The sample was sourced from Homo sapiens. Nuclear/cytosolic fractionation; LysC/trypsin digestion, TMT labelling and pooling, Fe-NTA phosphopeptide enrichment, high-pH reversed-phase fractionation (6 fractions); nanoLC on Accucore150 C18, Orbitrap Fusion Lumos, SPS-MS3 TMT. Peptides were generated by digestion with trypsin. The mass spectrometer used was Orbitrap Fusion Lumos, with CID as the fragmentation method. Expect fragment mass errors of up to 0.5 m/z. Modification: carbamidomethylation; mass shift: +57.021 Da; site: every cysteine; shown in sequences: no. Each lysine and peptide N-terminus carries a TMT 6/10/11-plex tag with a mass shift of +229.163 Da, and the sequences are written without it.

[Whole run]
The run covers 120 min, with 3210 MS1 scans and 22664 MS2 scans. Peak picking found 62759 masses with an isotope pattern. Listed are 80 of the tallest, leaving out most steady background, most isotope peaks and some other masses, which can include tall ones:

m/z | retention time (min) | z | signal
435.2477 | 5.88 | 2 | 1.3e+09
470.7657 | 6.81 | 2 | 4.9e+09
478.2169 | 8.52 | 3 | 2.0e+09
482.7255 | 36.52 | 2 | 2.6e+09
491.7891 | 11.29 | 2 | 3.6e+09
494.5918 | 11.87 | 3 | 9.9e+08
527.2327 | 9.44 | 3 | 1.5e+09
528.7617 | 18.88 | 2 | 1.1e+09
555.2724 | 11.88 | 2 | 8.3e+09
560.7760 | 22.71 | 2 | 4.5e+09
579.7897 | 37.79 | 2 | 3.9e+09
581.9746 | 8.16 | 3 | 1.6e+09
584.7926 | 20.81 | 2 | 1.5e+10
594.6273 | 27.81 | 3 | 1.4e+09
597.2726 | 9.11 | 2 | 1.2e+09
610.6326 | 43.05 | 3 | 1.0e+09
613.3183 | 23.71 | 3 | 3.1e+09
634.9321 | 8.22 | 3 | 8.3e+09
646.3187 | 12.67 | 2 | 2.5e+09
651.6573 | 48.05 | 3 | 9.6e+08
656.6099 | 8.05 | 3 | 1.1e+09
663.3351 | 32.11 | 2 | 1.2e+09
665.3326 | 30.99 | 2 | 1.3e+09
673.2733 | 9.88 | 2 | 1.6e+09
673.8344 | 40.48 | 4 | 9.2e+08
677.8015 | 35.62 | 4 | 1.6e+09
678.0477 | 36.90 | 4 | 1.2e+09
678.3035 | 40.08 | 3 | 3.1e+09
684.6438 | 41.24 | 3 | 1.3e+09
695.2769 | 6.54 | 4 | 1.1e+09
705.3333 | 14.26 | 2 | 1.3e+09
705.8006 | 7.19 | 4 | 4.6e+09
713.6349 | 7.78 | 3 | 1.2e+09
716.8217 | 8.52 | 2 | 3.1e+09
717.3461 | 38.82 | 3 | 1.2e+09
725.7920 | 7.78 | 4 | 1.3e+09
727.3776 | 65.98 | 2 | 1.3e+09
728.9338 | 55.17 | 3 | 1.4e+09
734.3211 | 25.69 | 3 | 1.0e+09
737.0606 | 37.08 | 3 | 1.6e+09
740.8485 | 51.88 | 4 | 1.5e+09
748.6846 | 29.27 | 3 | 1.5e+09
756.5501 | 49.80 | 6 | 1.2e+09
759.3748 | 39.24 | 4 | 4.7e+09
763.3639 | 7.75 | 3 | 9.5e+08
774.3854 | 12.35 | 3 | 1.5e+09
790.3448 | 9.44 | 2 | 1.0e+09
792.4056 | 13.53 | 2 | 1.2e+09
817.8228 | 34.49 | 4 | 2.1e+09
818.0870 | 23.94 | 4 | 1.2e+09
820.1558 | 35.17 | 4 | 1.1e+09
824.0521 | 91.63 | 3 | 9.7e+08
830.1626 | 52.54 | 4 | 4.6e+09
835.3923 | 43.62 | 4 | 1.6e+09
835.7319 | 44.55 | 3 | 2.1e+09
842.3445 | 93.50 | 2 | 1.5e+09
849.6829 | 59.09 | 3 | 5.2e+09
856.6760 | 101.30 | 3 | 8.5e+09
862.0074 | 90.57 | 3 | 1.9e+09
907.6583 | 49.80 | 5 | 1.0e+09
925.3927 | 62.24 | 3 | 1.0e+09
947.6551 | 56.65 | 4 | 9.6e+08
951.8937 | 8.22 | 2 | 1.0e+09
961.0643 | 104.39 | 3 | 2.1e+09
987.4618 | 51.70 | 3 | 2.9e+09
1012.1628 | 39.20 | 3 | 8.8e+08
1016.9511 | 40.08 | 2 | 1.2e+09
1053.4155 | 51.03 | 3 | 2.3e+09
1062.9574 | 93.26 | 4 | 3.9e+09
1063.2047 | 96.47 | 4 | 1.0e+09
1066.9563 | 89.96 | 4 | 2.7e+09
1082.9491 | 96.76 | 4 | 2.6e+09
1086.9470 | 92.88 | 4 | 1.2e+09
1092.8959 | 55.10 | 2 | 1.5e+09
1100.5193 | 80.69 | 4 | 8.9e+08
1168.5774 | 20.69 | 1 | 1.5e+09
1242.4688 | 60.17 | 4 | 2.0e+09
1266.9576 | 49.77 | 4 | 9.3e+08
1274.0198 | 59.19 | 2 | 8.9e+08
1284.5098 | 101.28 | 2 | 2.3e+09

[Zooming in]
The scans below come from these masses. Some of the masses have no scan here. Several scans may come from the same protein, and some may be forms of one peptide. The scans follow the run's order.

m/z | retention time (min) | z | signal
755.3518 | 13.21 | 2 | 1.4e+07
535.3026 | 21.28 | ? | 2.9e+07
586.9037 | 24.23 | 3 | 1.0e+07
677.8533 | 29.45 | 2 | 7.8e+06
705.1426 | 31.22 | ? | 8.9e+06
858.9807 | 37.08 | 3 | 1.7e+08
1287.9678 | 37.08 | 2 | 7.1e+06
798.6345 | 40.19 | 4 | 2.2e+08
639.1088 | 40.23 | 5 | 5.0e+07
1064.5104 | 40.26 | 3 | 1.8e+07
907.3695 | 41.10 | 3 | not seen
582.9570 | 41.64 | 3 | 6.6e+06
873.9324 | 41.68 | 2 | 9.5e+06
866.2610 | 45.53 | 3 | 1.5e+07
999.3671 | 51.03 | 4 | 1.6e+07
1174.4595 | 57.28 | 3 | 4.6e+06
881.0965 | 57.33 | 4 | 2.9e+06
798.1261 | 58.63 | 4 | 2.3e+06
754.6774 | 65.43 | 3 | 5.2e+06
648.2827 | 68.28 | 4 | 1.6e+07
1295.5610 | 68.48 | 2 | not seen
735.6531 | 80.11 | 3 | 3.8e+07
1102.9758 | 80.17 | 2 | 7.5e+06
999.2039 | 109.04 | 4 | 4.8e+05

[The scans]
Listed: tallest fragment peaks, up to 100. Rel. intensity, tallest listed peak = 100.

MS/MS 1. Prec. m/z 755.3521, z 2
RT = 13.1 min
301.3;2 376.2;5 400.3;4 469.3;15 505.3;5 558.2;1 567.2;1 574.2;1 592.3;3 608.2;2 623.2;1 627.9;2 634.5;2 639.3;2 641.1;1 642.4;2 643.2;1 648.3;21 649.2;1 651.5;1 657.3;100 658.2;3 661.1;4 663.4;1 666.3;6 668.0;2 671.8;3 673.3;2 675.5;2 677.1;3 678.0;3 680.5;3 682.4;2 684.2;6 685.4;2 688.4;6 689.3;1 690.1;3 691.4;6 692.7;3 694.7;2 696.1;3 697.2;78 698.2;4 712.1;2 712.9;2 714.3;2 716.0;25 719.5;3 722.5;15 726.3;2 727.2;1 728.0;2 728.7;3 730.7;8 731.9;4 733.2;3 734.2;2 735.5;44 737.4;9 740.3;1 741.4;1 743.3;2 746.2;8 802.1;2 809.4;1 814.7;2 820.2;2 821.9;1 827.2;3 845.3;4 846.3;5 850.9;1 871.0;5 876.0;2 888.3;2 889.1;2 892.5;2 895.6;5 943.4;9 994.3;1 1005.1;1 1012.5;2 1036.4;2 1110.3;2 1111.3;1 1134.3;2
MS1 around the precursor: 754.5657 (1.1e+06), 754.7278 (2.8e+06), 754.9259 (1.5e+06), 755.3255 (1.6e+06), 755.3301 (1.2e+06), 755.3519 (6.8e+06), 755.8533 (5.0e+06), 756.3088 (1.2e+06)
Sequence: AVS[Phospho]PSS[Phospho]SEK 0.45; alternatively AVS[Phospho]PSSS[Phospho]EK 0.25; alternatively AVS[Phospho]PS[Phospho]SSEK 0.15
Same sequence; the site is what is uncertain.
Fragment annotation for the first candidate:
376.2 → y1
505.3 → y2
592.3 → y3
846.3 → y5
943.4 → y6
400.3 → b2
1134.3 → b8
1012.5 → y7-H3PO4
469.3 → b3-H3PO4
746.2 → precursor-H2O²⁺

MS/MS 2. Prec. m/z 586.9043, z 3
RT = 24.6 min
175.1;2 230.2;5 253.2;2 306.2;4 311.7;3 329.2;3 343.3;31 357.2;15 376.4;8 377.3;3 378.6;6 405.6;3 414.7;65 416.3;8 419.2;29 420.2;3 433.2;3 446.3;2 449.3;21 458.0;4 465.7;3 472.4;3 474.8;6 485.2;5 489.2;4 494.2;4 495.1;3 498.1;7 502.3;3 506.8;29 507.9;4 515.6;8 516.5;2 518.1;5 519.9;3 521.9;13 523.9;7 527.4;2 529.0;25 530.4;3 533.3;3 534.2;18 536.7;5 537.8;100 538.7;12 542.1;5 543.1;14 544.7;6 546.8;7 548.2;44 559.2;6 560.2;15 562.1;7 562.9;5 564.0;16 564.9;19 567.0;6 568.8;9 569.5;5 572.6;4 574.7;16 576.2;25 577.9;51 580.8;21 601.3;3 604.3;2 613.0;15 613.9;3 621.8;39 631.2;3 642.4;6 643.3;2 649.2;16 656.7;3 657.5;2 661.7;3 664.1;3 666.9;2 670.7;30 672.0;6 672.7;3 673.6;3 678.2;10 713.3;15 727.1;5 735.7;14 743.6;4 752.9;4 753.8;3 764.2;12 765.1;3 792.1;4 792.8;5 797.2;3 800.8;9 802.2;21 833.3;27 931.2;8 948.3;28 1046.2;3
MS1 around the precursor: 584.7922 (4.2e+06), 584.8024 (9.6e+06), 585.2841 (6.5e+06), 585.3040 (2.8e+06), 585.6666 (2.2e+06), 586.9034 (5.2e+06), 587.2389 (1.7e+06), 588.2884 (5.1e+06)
Sequence: VSCHDS[Phospho]DDDIMR 0.99
Fragment annotation:
175.1 → y1
306.2 → y2
419.2 → y3
534.2 → y4
649.2 → y5
764.2 → y6
931.2 → y7
329.2 → b1
416.3 → b2
576.2 → b3
713.3 → b4
357.2 → b4²⁺
414.7 → b5²⁺
613.0 → b8²⁺
670.7 → b9²⁺
631.2 → y5-H2O
833.3 → y7-H3PO4
948.3 → y8-H3PO4
543.1 → y9-H3PO4²⁺
449.3 → b6-H3PO4²⁺
506.8 → b7-H3PO4²⁺
621.8 → b9-H3PO4²⁺
678.2 → b10-H3PO4²⁺
548.2 → a3
580.8 → precursor-H2O³⁺
420.2 → y3 13C
765.1 → y6 13C

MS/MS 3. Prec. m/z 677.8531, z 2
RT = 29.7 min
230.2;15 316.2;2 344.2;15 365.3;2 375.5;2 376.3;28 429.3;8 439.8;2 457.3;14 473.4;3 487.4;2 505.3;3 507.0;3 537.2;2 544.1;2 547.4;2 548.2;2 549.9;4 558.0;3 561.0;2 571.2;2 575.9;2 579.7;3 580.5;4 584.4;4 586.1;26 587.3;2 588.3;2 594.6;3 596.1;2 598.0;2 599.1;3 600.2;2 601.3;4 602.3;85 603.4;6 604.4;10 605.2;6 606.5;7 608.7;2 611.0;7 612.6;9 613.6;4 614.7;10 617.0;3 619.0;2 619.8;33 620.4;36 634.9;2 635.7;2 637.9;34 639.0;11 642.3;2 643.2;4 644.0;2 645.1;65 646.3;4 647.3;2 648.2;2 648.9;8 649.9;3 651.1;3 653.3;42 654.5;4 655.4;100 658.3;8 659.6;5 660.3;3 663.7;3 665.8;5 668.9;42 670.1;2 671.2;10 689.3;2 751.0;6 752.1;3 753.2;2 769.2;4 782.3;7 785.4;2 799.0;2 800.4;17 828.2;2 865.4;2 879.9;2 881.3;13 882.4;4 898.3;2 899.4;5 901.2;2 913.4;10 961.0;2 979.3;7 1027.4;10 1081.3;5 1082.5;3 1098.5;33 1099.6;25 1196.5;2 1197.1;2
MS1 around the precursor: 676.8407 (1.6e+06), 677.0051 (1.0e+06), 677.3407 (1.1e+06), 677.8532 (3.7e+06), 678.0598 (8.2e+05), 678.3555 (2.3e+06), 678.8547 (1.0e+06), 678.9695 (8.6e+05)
Sequence: NLES[Phospho]PEK 0.99
Fragment annotation:
376.3 → y1
505.3 → y2
602.3 → y3
344.2 → b1
457.3 → b2
586.1 → b3
487.4 → y2-H2O
584.4 → y3-H2O
671.2 → y4-H3PO4
800.4 → y5-H3PO4
913.4 → y6-H3PO4
655.4 → b4-H3PO4
316.2 → a1
429.3 → a2
881.3 → y5-NH3 or b6-H3PO4
668.9 → precursor-H2O²⁺
587.3 → b3 13C
603.4 → y3 13C

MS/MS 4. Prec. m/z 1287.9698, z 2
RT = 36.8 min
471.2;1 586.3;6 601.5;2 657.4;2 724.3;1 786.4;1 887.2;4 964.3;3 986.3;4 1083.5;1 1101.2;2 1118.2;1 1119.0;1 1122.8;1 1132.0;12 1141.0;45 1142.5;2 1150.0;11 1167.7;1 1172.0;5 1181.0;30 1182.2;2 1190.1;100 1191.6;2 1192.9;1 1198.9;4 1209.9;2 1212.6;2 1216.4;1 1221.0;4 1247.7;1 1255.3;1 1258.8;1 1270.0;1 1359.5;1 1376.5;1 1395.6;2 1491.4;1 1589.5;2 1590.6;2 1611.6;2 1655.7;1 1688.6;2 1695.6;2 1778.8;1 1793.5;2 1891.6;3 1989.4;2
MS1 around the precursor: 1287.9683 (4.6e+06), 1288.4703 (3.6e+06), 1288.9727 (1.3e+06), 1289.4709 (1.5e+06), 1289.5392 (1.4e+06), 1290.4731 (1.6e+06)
Sequence: LQDS[Phospho]S[Phospho]S[Phospho]EEEDVTEETDHR 0.90
Fragment annotation:
657.4 → y5
887.2 → y7
986.3 → y8
1101.2 → y9
1989.4 → y15
586.3 → b3
1891.6 → y15-H3PO4
1118.2 → b7-H3PO4
1376.5 → b9-H3PO4
1491.4 → b10-H3PO4
1590.6 → b11-H3PO4

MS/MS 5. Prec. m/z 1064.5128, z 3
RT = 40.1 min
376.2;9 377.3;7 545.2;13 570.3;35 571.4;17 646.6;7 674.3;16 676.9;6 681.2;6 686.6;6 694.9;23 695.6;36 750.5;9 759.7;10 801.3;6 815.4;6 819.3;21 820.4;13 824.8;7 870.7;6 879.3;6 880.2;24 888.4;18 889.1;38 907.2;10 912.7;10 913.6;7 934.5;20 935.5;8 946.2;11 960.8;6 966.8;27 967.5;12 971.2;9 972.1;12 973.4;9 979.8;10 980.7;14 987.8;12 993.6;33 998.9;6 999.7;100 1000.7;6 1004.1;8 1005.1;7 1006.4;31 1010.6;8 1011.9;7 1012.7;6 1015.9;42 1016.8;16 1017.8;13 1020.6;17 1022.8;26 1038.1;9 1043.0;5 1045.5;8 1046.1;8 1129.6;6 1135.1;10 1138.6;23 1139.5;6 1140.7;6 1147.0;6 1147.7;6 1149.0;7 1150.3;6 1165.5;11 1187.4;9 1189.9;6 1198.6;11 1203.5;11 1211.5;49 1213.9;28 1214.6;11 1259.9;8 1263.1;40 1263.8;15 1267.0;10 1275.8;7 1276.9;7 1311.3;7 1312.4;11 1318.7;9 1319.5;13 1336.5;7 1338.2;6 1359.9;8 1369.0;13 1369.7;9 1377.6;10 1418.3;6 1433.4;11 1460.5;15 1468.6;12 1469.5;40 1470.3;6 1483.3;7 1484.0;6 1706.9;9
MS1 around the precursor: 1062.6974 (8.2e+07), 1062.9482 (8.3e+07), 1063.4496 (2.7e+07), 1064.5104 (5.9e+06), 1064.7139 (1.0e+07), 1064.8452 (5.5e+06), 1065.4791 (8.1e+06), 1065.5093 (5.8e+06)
Sequence: EGEEPTVYS[Phospho]DEEEPKDESARK 0.70; alternatively EGEEPT[Phospho]VYSDEEEPKDESARK 0.25
Same sequence; the site is what is uncertain.
Fragment annotation for the first candidate:
376.2 → y1
819.3 → y5
934.5 → y6
646.6 → y7²⁺
694.9 → y8²⁺
759.7 → y9²⁺
888.4 → y11²⁺
946.2 → y12²⁺
1211.5 → y16²⁺
1259.9 → y17²⁺
545.2 → b3
674.3 → b4
1129.6 → b15²⁺
1187.4 → b16²⁺
801.3 → y5-H2O
980.7 → y13-H3PO4²⁺
1020.6 → y13-H2O²⁺
1203.5 → b9-H3PO4
1318.7 → b10-H3PO4
1359.9 → b20-H3PO4²⁺
820.4 → y5 13C
935.5 → y6 13C

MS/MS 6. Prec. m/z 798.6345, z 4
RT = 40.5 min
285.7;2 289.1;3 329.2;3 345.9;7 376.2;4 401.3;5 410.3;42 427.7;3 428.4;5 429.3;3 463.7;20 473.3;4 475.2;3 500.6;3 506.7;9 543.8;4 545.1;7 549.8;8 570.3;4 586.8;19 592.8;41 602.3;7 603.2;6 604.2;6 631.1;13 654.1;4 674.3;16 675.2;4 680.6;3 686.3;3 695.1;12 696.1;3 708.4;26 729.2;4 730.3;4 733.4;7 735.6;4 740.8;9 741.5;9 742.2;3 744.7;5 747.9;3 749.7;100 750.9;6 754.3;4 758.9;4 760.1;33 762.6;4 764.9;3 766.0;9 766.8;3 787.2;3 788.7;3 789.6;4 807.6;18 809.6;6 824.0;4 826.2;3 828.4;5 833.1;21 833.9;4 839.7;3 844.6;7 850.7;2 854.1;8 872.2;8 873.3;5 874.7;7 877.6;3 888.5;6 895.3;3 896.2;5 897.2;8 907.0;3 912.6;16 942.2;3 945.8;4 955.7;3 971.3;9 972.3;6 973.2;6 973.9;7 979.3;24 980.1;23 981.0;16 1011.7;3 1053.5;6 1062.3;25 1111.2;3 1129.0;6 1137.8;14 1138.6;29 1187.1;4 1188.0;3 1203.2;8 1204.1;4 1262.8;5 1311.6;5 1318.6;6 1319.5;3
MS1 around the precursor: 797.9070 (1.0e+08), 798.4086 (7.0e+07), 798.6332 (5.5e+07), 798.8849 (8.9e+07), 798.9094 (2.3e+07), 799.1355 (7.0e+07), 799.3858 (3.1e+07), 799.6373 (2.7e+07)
Sequence: EGEEPTVYS[Phospho]DEEEPKDESARK 0.90; alternatively EGEEPT[Phospho]VYSDEEEPKDESARK 0.10
Same sequence; the site is what is uncertain.
Fragment annotation for the first candidate:
376.2 → y1
410.3 → y5²⁺
695.1 → y8²⁺
549.8 → y10³⁺
888.5 → y11²⁺
592.8 → y11³⁺
631.1 → y12³⁺
545.1 → b3
674.3 → b4
872.2 → b6
971.3 → b7
1062.3 → y14-H3PO4²⁺
912.6 → y20-H3PO4³⁺
1137.8 → b16-H3PO4²⁺
708.4 → y14-H3PO4³⁺ or b10²⁺
807.6 → y17-H3PO4³⁺ or y16³⁺
675.2 → b4 13C
873.3 → b6 13C
972.3 → b7 13C

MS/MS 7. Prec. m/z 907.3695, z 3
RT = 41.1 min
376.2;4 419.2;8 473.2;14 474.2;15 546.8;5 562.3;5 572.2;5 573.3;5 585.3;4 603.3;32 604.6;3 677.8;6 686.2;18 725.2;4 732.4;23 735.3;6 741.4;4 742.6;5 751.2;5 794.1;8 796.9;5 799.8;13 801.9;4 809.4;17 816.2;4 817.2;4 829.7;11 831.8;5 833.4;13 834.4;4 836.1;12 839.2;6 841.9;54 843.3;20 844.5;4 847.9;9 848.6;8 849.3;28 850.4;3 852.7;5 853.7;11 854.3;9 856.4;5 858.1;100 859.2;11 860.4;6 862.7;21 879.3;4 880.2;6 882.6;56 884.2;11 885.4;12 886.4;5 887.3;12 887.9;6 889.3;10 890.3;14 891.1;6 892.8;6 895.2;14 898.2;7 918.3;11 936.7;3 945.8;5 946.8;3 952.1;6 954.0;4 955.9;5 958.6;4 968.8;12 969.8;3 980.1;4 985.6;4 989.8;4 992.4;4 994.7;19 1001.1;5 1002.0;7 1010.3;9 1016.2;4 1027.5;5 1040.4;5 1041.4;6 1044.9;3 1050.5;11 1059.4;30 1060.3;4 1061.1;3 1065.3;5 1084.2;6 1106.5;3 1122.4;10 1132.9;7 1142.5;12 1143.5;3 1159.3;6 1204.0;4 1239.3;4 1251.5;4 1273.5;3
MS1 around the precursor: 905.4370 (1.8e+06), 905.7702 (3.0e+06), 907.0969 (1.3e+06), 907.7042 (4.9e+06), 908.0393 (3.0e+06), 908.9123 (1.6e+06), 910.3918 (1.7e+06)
Sequence: HSS[Phospho]YPAGTEDDEGM[Oxidation]GEEPSPFR 0.45; alternatively HS[Phospho]SYPAGTEDDEGM[Oxidation]GEEPSPFR 0.40; alternatively HSSYPAGT[Phospho]EDDEGM[Oxidation]GEEPSPFR 0.10
Same sequence; the site is what is uncertain.
Fragment annotation for the first candidate:
419.2 → y3
603.3 → y5
732.4 → y6
918.3 → y8
1065.3 → y9
1122.4 → y10
1251.5 → y11
741.4 → y13²⁺
856.4 → y15²⁺
968.8 → y18²⁺
799.8 → b12²⁺
994.7 → b16²⁺
1059.4 → b17²⁺
585.3 → y5-H2O
843.3 → y7-H2O
854.3 → b6-H3PO4
852.7 → b14-H3PO4²⁺
945.8 → b16-H3PO4²⁺
1010.3 → b17-H3PO4²⁺
1142.5 → b19-H2O²⁺
686.2 → b11-H3PO4²⁺ or b4-H3PO4
1050.5 → y19²⁺ or b17-H2O²⁺

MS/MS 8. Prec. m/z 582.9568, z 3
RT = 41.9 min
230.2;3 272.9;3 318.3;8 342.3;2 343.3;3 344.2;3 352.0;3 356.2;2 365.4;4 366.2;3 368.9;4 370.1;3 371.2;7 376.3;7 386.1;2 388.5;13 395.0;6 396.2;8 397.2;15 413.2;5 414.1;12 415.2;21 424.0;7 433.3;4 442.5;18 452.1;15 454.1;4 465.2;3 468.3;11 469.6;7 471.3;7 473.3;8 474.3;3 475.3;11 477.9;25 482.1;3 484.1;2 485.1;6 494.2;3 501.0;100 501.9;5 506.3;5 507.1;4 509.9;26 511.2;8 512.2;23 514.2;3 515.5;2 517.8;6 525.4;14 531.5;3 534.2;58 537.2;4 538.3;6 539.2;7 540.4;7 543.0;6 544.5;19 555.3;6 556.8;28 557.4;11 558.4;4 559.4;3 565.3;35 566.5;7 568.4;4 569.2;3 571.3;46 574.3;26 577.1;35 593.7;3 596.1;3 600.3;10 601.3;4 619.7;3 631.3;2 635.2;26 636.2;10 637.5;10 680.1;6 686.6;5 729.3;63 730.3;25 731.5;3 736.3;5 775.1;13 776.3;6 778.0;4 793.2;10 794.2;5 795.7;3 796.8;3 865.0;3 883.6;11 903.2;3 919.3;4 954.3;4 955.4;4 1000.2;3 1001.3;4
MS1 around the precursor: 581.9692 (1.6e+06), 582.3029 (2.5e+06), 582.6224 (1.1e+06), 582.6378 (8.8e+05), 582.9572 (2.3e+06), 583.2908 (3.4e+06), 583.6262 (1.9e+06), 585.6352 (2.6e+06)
Sequence: QLEEPGAGTPS[Phospho]PVR 0.90; alternatively QLEEPGAGT[Phospho]PSPVR 0.05
Same sequence; the site is what is uncertain.
Fragment annotation for the first candidate:
371.2 → y3
538.3 → y4
635.2 → y5
318.3 → y5²⁺
736.3 → y6
793.2 → y7
397.2 → y7²⁺
509.9 → y10²⁺
574.3 → y11²⁺
471.3 → b2
600.3 → b3
729.3 → b4
883.6 → b6
477.9 → b7²⁺
556.8 → b9²⁺
501.0 → y10-H2O²⁺
525.4 → y11-H3PO4²⁺
565.3 → y11-H2O²⁺
577.1 → precursor-H2O³⁺
601.3 → b3 13C
636.2 → y5 13C
730.3 → b4 13C
794.2 → y7 13C

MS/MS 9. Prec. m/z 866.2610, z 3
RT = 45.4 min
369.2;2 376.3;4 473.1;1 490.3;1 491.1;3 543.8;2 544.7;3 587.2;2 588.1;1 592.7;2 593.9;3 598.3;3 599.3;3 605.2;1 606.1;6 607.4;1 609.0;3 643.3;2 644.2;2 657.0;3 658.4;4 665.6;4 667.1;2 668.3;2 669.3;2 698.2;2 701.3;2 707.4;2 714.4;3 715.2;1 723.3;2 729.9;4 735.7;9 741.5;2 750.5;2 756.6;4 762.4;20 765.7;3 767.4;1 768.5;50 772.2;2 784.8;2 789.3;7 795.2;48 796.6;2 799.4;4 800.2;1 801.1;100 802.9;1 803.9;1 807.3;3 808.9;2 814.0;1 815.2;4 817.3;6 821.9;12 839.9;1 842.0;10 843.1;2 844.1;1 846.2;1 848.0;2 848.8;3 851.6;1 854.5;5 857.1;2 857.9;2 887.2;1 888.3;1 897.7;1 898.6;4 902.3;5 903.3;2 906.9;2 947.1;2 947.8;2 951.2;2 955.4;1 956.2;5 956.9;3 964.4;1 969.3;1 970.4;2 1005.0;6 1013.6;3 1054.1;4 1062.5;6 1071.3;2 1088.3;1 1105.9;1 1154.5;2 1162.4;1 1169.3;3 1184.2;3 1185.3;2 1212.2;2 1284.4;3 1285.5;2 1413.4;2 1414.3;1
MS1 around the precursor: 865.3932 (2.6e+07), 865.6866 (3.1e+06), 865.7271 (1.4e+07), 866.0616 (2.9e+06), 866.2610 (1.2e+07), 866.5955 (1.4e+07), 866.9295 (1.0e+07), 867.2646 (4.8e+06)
Sequence: LFDS[Phospho]S[Phospho]DDDES[Phospho]DS[Phospho]EDDSNR 0.80; alternatively LFDS[Phospho]S[Phospho]DDDES[Phospho]DSEDDS[Phospho]NR 0.10
Same sequence; the site is what is uncertain.
Fragment annotation for the first candidate:
376.3 → y3
491.1 → y4
606.1 → y5
902.3 → y7
1184.2 → y9
1169.3 → b7
1284.4 → b8
1413.4 → b9
707.4 → b9²⁺
723.3 → y12-H3PO4²⁺
658.4 → b9-H3PO4²⁺
799.4 → b11-H3PO4²⁺
1062.5 → b15-H3PO4²⁺
903.3 → y7 13C
1185.3 → y9 13C
1285.5 → b8 13C
1414.3 → b9 13C

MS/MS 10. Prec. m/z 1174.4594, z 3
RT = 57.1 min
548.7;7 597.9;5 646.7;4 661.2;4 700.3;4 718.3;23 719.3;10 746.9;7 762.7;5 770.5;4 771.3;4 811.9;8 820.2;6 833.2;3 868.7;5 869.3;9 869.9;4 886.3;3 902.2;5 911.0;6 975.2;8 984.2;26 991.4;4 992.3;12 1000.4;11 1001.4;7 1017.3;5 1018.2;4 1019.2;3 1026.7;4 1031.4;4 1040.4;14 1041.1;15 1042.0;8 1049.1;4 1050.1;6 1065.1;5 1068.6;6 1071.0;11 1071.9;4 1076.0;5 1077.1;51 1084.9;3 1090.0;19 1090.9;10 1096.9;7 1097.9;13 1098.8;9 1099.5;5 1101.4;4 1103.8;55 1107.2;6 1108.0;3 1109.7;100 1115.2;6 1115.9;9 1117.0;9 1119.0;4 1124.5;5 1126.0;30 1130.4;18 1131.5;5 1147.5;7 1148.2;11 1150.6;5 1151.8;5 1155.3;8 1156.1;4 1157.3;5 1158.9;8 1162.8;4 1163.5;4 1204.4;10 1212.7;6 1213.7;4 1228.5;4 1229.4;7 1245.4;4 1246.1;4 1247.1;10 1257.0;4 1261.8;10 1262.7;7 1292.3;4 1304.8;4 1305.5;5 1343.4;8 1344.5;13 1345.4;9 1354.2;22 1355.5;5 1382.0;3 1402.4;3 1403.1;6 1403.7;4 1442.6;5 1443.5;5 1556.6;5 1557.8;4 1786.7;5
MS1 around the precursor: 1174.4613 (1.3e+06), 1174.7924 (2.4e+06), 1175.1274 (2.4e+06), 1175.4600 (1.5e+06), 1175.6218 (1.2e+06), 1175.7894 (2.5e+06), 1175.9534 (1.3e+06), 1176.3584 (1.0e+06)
Sequence: AEERNS[Phospho]T[Phospho]DAEEDTEIVDLDS[Phospho]DGPGTSSGR 0.90
Fragment annotation:
718.3 → y8
833.2 → y9
1000.4 → y10
1228.5 → y12
1343.4 → y13
1442.6 → y14
1115.9 → y21²⁺
1292.3 → b8
869.3 → b12²⁺
984.2 → b14²⁺
1040.4 → b15²⁺
1090.0 → b16²⁺
1147.5 → b17²⁺
1204.4 → b18²⁺
1261.8 → b19²⁺
1017.3 → y11-H3PO4
1130.4 → y12-H3PO4
1245.4 → y13-H3PO4
1344.5 → y14-H3PO4
1071.0 → y20-H2O²⁺
597.9 → b8-H3PO4²⁺
991.4 → b15-H3PO4²⁺
1041.1 → b16-H3PO4²⁺
1155.3 → b18-H3PO4²⁺
1212.7 → b19-H3PO4²⁺
1382.0 → b22-H3PO4²⁺
719.3 → y8 13C
1001.4 → y10 13C
1018.2 → y11-H3PO4 13C
1131.5 → y12-H3PO4 13C
1345.4 → y14-H3PO4 13C
1443.5 → y14 13C

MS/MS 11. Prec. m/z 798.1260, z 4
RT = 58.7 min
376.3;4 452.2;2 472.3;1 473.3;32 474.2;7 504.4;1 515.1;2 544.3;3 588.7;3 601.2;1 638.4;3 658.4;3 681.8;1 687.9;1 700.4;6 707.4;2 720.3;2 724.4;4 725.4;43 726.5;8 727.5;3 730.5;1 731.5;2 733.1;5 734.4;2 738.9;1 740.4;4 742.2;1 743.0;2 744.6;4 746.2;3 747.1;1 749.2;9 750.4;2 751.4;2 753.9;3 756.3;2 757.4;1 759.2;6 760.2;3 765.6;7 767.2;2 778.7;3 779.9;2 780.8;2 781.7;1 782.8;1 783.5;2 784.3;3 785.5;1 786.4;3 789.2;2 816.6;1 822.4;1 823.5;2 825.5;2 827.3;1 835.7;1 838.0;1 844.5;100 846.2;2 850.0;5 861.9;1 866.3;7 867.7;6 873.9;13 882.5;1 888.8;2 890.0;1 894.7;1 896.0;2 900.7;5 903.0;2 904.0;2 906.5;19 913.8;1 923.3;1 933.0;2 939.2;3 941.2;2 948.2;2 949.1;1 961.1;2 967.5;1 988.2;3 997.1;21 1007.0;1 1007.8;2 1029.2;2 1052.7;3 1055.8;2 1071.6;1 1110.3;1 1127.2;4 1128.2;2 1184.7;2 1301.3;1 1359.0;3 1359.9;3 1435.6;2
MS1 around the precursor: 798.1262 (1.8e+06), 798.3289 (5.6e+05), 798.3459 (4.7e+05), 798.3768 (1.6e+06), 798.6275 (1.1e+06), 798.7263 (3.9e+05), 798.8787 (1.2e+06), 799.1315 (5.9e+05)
Sequence: PSTPIPPQEGEEVGES[Phospho]SEEQDNAPK 0.50; alternatively PSTPIPPQEGEEVGESS[Phospho]EEQDNAPK 0.45
Same sequence; the site is what is uncertain.
Fragment annotation for the first candidate:
376.3 → y1
473.3 → y2
544.3 → y3
850.0 → y13²⁺
725.4 → b5
751.4 → y12-H3PO4²⁺
873.9 → b23-H3PO4³⁺
474.2 → y2 13C
726.5 → b5 13C

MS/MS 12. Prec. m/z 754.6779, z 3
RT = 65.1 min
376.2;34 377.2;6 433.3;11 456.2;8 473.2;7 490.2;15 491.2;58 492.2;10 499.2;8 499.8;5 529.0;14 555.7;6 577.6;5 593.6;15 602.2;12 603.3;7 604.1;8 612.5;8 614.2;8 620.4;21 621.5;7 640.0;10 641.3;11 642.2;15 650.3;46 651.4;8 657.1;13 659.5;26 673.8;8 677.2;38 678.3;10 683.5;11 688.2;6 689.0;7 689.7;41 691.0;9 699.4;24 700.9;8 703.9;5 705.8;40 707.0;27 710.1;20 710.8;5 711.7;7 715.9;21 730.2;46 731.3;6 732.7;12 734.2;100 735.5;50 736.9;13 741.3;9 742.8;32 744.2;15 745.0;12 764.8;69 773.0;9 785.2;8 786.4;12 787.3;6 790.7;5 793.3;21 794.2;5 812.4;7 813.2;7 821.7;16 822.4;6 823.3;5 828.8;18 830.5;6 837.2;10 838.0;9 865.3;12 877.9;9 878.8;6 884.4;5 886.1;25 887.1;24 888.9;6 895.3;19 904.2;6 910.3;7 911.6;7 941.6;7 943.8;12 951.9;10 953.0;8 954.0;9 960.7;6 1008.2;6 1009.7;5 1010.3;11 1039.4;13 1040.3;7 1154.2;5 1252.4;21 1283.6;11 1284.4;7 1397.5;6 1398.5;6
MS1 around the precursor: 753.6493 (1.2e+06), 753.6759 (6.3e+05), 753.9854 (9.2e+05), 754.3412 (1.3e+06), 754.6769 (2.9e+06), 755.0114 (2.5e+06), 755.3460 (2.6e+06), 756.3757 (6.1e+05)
Sequence: LLSAS[Phospho]EEDENMGGEDK 0.50; alternatively LLS[Phospho]ASEEDENMGGEDK 0.45
Same sequence; the site is what is uncertain.
Fragment annotation for the first candidate:
376.2 → y1
491.2 → y2
620.4 → y3
677.2 → y4
734.2 → y5
865.3 → y6
433.3 → y6²⁺
490.2 → y7²⁺
612.5 → y9²⁺
741.3 → y11²⁺
456.2 → b2
614.2 → b4
910.3 → b6
1039.4 → b7
1283.6 → b9
642.2 → b9²⁺
1397.5 → b10
699.4 → b10²⁺
764.8 → b11²⁺
793.3 → b12²⁺
821.7 → b13²⁺
943.8 → b15²⁺
473.2 → y2-H2O
602.2 → y3-H2O
911.6 → y15-H3PO4²⁺
812.4 → b6-H3PO4
529.0 → b8-H3PO4²⁺
593.6 → b9-H3PO4²⁺
650.3 → b10-H3PO4²⁺
715.9 → b11-H3PO4²⁺
773.0 → b13-H3PO4²⁺
837.2 → b14-H3PO4²⁺
377.2 → y1 13C
492.2 → y2 13C
621.5 → y3 13C
678.3 → y4 13C
1040.3 → b7 13C
1284.4 → b9 13C
1398.5 → b10 13C

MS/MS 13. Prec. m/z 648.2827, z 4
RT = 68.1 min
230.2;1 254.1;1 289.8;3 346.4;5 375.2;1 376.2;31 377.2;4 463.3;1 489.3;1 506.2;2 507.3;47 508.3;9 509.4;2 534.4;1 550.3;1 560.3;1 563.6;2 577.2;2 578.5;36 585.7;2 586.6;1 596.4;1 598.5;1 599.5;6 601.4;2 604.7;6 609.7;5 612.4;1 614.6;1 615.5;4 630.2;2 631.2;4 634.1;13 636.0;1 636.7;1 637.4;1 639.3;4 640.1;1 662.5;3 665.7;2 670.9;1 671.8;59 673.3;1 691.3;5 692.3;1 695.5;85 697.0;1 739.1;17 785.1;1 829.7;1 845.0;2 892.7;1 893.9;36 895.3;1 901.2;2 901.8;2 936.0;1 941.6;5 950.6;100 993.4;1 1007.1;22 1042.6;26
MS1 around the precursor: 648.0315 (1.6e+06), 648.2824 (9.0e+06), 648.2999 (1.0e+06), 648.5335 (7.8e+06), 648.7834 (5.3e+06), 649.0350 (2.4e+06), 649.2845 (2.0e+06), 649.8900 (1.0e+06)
Sequence: NDREYDS[Phospho]GDT[Phospho]DEIIAMK 0.45; alternatively NDREY[Phospho]DS[Phospho]GDTDEIIAMK 0.40; alternatively NDREY[Phospho]DSGDT[Phospho]DEIIAMK 0.10
Same sequence; the site is what is uncertain.
Fragment annotation for the first candidate:
376.2 → y1
507.3 → y2
578.5 → y3
289.8 → y3²⁺
691.3 → y4
346.4 → y4²⁺
893.9 → b12²⁺
950.6 → b13²⁺
1007.1 → b14²⁺
1042.6 → b15²⁺
845.0 → b12-H3PO4²⁺
901.8 → b13-H3PO4²⁺
377.2 → y1 13C
508.3 → y2 13C
692.3 → y4 13C

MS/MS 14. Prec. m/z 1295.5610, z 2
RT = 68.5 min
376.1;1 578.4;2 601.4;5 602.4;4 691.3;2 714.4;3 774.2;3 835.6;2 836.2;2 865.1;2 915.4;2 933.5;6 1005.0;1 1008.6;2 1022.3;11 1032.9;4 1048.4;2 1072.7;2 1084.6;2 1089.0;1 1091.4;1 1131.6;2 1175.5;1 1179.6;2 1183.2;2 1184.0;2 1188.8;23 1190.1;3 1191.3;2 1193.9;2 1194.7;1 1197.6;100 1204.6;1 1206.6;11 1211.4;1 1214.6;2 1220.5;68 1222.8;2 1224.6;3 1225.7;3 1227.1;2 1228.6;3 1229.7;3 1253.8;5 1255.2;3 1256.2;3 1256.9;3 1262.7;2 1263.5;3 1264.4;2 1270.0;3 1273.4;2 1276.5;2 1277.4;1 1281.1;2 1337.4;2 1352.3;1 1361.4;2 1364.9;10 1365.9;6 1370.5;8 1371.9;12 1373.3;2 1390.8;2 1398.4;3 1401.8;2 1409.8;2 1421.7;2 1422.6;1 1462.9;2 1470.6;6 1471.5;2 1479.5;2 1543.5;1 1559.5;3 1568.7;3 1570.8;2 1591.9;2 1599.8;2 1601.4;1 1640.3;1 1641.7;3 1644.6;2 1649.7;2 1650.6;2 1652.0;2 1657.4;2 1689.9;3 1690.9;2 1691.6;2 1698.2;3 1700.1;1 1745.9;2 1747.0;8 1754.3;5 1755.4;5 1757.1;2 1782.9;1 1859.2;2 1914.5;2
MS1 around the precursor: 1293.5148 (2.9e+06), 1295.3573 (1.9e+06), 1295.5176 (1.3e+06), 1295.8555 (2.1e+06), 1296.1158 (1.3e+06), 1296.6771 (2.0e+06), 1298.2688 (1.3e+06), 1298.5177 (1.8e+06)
Sequence: NDREYDS[Phospho]GDT[Phospho]DEIIAMK 0.90
Fragment annotation:
578.4 → y3
691.3 → y4
933.5 → y6
1568.7 → y11
1022.3 → b6
1361.4 → b9
1131.6 → y8-H3PO4
1470.6 → y11-H3PO4
1091.4 → b7-H3PO4
1263.5 → b9-H3PO4
1559.5 → b11-H3PO4
1264.4 → b9-H3PO4 13C
1471.5 → y11-H3PO4 13C

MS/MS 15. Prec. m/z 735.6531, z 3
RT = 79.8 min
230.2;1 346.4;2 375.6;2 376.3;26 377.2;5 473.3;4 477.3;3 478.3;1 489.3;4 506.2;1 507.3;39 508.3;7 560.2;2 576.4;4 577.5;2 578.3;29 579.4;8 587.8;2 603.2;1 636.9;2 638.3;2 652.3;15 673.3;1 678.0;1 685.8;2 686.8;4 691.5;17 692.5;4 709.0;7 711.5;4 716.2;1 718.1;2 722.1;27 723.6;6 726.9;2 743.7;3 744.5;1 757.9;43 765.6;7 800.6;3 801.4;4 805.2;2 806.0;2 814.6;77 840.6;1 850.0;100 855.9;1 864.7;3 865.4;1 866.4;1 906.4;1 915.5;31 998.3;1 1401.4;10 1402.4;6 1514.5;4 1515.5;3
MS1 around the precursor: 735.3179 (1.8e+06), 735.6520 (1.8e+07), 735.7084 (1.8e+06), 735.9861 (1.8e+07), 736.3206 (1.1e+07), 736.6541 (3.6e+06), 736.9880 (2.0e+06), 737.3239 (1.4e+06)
Sequence: EY[Phospho]DS[Phospho]GDTDEIIAMK 0.85
Fragment annotation:
376.3 → y1
507.3 → y2
578.3 → y3
691.5 → y4
1401.4 → b9
1514.5 → b10
757.9 → b10²⁺
814.6 → b11²⁺
850.0 → b12²⁺
915.5 → b13²⁺
489.3 → y2-H2O
587.8 → b8-H3PO4²⁺
709.0 → b10-H3PO4²⁺
652.3 → b9-H3PO4²⁺ or y10-H2O²⁺
377.2 → y1 13C
508.3 → y2 13C
692.5 → y4 13C
1402.4 → b9 13C
1515.5 → b10 13C

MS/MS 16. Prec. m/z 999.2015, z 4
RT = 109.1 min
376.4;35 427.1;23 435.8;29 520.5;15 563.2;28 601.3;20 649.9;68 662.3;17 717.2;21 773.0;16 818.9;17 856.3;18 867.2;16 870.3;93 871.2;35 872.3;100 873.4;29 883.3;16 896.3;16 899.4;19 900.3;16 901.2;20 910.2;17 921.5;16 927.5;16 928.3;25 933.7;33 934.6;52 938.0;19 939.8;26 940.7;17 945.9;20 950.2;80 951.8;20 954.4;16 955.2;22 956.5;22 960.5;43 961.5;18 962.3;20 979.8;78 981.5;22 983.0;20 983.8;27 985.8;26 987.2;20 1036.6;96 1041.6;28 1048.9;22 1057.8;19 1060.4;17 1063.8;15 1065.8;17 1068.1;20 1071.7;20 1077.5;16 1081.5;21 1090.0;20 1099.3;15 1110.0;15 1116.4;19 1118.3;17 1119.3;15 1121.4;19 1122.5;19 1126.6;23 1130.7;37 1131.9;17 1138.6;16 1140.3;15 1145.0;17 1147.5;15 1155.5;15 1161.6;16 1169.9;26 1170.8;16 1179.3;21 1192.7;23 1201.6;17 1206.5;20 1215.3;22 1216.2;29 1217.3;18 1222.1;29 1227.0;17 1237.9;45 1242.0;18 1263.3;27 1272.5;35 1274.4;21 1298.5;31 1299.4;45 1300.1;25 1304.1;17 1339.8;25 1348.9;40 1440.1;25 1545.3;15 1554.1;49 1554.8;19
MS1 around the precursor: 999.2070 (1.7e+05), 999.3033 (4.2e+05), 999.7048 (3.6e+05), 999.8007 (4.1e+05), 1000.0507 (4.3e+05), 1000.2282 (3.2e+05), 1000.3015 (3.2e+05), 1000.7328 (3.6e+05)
Sequence: LISDFEDTDGEGGAY[Phospho]TDNELDEPAEEPLVSSITR 0.45; alternatively LISDFEDTDGEGGAYT[Phospho]DNELDEPAEEPLVSSITR 0.20; alternatively LISDFEDT[Phospho]DGEGGAYTDNELDEPAEEPLVSSITR 0.15; alternatively LIS[Phospho]DFEDTDGEGGAYTDNELDEPAEEPLVSSITR 0.10
Same sequence; the site is what is uncertain.
Fragment annotation for the first candidate:
563.2 → y5
662.3 → y6
872.3 → y8
1130.7 → y10
1201.6 → y11
1298.5 → y12
649.9 → y12²⁺
950.2 → y17²⁺
1215.3 → y21²⁺
1272.5 → y23²⁺
934.6 → b6
1169.9 → b19²⁺
1348.9 → b22²⁺
873.4 → y8 13C
1131.9 → y10 13C

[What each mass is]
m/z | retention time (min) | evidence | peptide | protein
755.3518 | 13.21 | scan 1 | AVS[Phospho]PSS[Phospho]SEK (site uncertain) | NOL8
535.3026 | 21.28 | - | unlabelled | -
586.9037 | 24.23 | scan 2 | VSCHDS[Phospho]DDDIMR | NOL8
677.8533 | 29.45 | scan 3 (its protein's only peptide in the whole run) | NLES[Phospho]PEK | CHML (rests on one peptide)
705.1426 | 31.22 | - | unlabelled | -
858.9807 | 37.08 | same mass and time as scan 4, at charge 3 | LQDS[Phospho]S[Phospho]S[Phospho]EEEDVTEETDHR | NOL8
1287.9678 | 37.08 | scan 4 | LQDS[Phospho]S[Phospho]S[Phospho]EEEDVTEETDHR | NOL8
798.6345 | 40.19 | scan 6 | EGEEPTVYS[Phospho]DEEEPKDESARK (site uncertain) | PGRMC1
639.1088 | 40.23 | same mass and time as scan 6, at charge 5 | EGEEPTVYS[Phospho]DEEEPKDESARK (site uncertain) | PGRMC1
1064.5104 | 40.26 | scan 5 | EGEEPTVYS[Phospho]DEEEPKDESARK (site uncertain) | PGRMC1
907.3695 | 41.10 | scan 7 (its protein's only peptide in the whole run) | HSS[Phospho]YPAGTEDDEGM[Oxidation]GEEPSPFR (site uncertain) | BAD (rests on one peptide)
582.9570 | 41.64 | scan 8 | QLEEPGAGTPS[Phospho]PVR (site uncertain) | NSUN5P2 (or a close relative)
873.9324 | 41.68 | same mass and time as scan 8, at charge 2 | QLEEPGAGTPS[Phospho]PVR (site uncertain) | NSUN5P2 (or a close relative)
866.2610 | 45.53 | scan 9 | LFDS[Phospho]S[Phospho]DDDES[Phospho]DS[Phospho]EDDSNR (site uncertain) | NOL8
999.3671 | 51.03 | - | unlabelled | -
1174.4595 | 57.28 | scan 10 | AEERNS[Phospho]T[Phospho]DAEEDTEIVDLDS[Phospho]DGPGTSSGR | BRWD3
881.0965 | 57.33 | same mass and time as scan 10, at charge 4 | AEERNS[Phospho]T[Phospho]DAEEDTEIVDLDS[Phospho]DGPGTSSGR | BRWD3
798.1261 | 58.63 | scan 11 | PSTPIPPQEGEEVGES[Phospho]SEEQDNAPK (site uncertain) | TJP2
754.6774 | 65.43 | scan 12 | LLSAS[Phospho]EEDENMGGEDK (site uncertain) | BRWD3
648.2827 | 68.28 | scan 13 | NDREYDS[Phospho]GDT[Phospho]DEIIAMK (site uncertain) | NOL8
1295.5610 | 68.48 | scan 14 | NDREYDS[Phospho]GDT[Phospho]DEIIAMK | NOL8
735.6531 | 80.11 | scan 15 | EY[Phospho]DS[Phospho]GDTDEIIAMK | NOL8
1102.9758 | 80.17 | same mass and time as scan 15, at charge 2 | EY[Phospho]DS[Phospho]GDTDEIIAMK | NOL8
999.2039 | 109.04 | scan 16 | LISDFEDTDGEGGAY[Phospho]TDNELDEPAEEPLVSSITR (site uncertain) | TJP2

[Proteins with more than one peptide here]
- Scans 1, 2, 4, 9, 13, 14 and 15: 6 peptides of Nucleolar protein 8 (NOL8, Q76FK4). These scans cover residues 360-388, 658-666, 834-851 and 1079-1096 of its 1167 residues.
- Scans 10 and 12: 2 peptides of Bromodomain and WD repeat-containing protein 3 (BRWD3, Q6RI45). These scans cover residues 1259-1287 and 1575-1590 of its 1802 residues.
- Scans 11 and 16: 2 peptides of Tight junction protein 2 (TJP2, Q9UDY2). These scans cover residues 918-951 and 1052-1076 of its 1190 residues.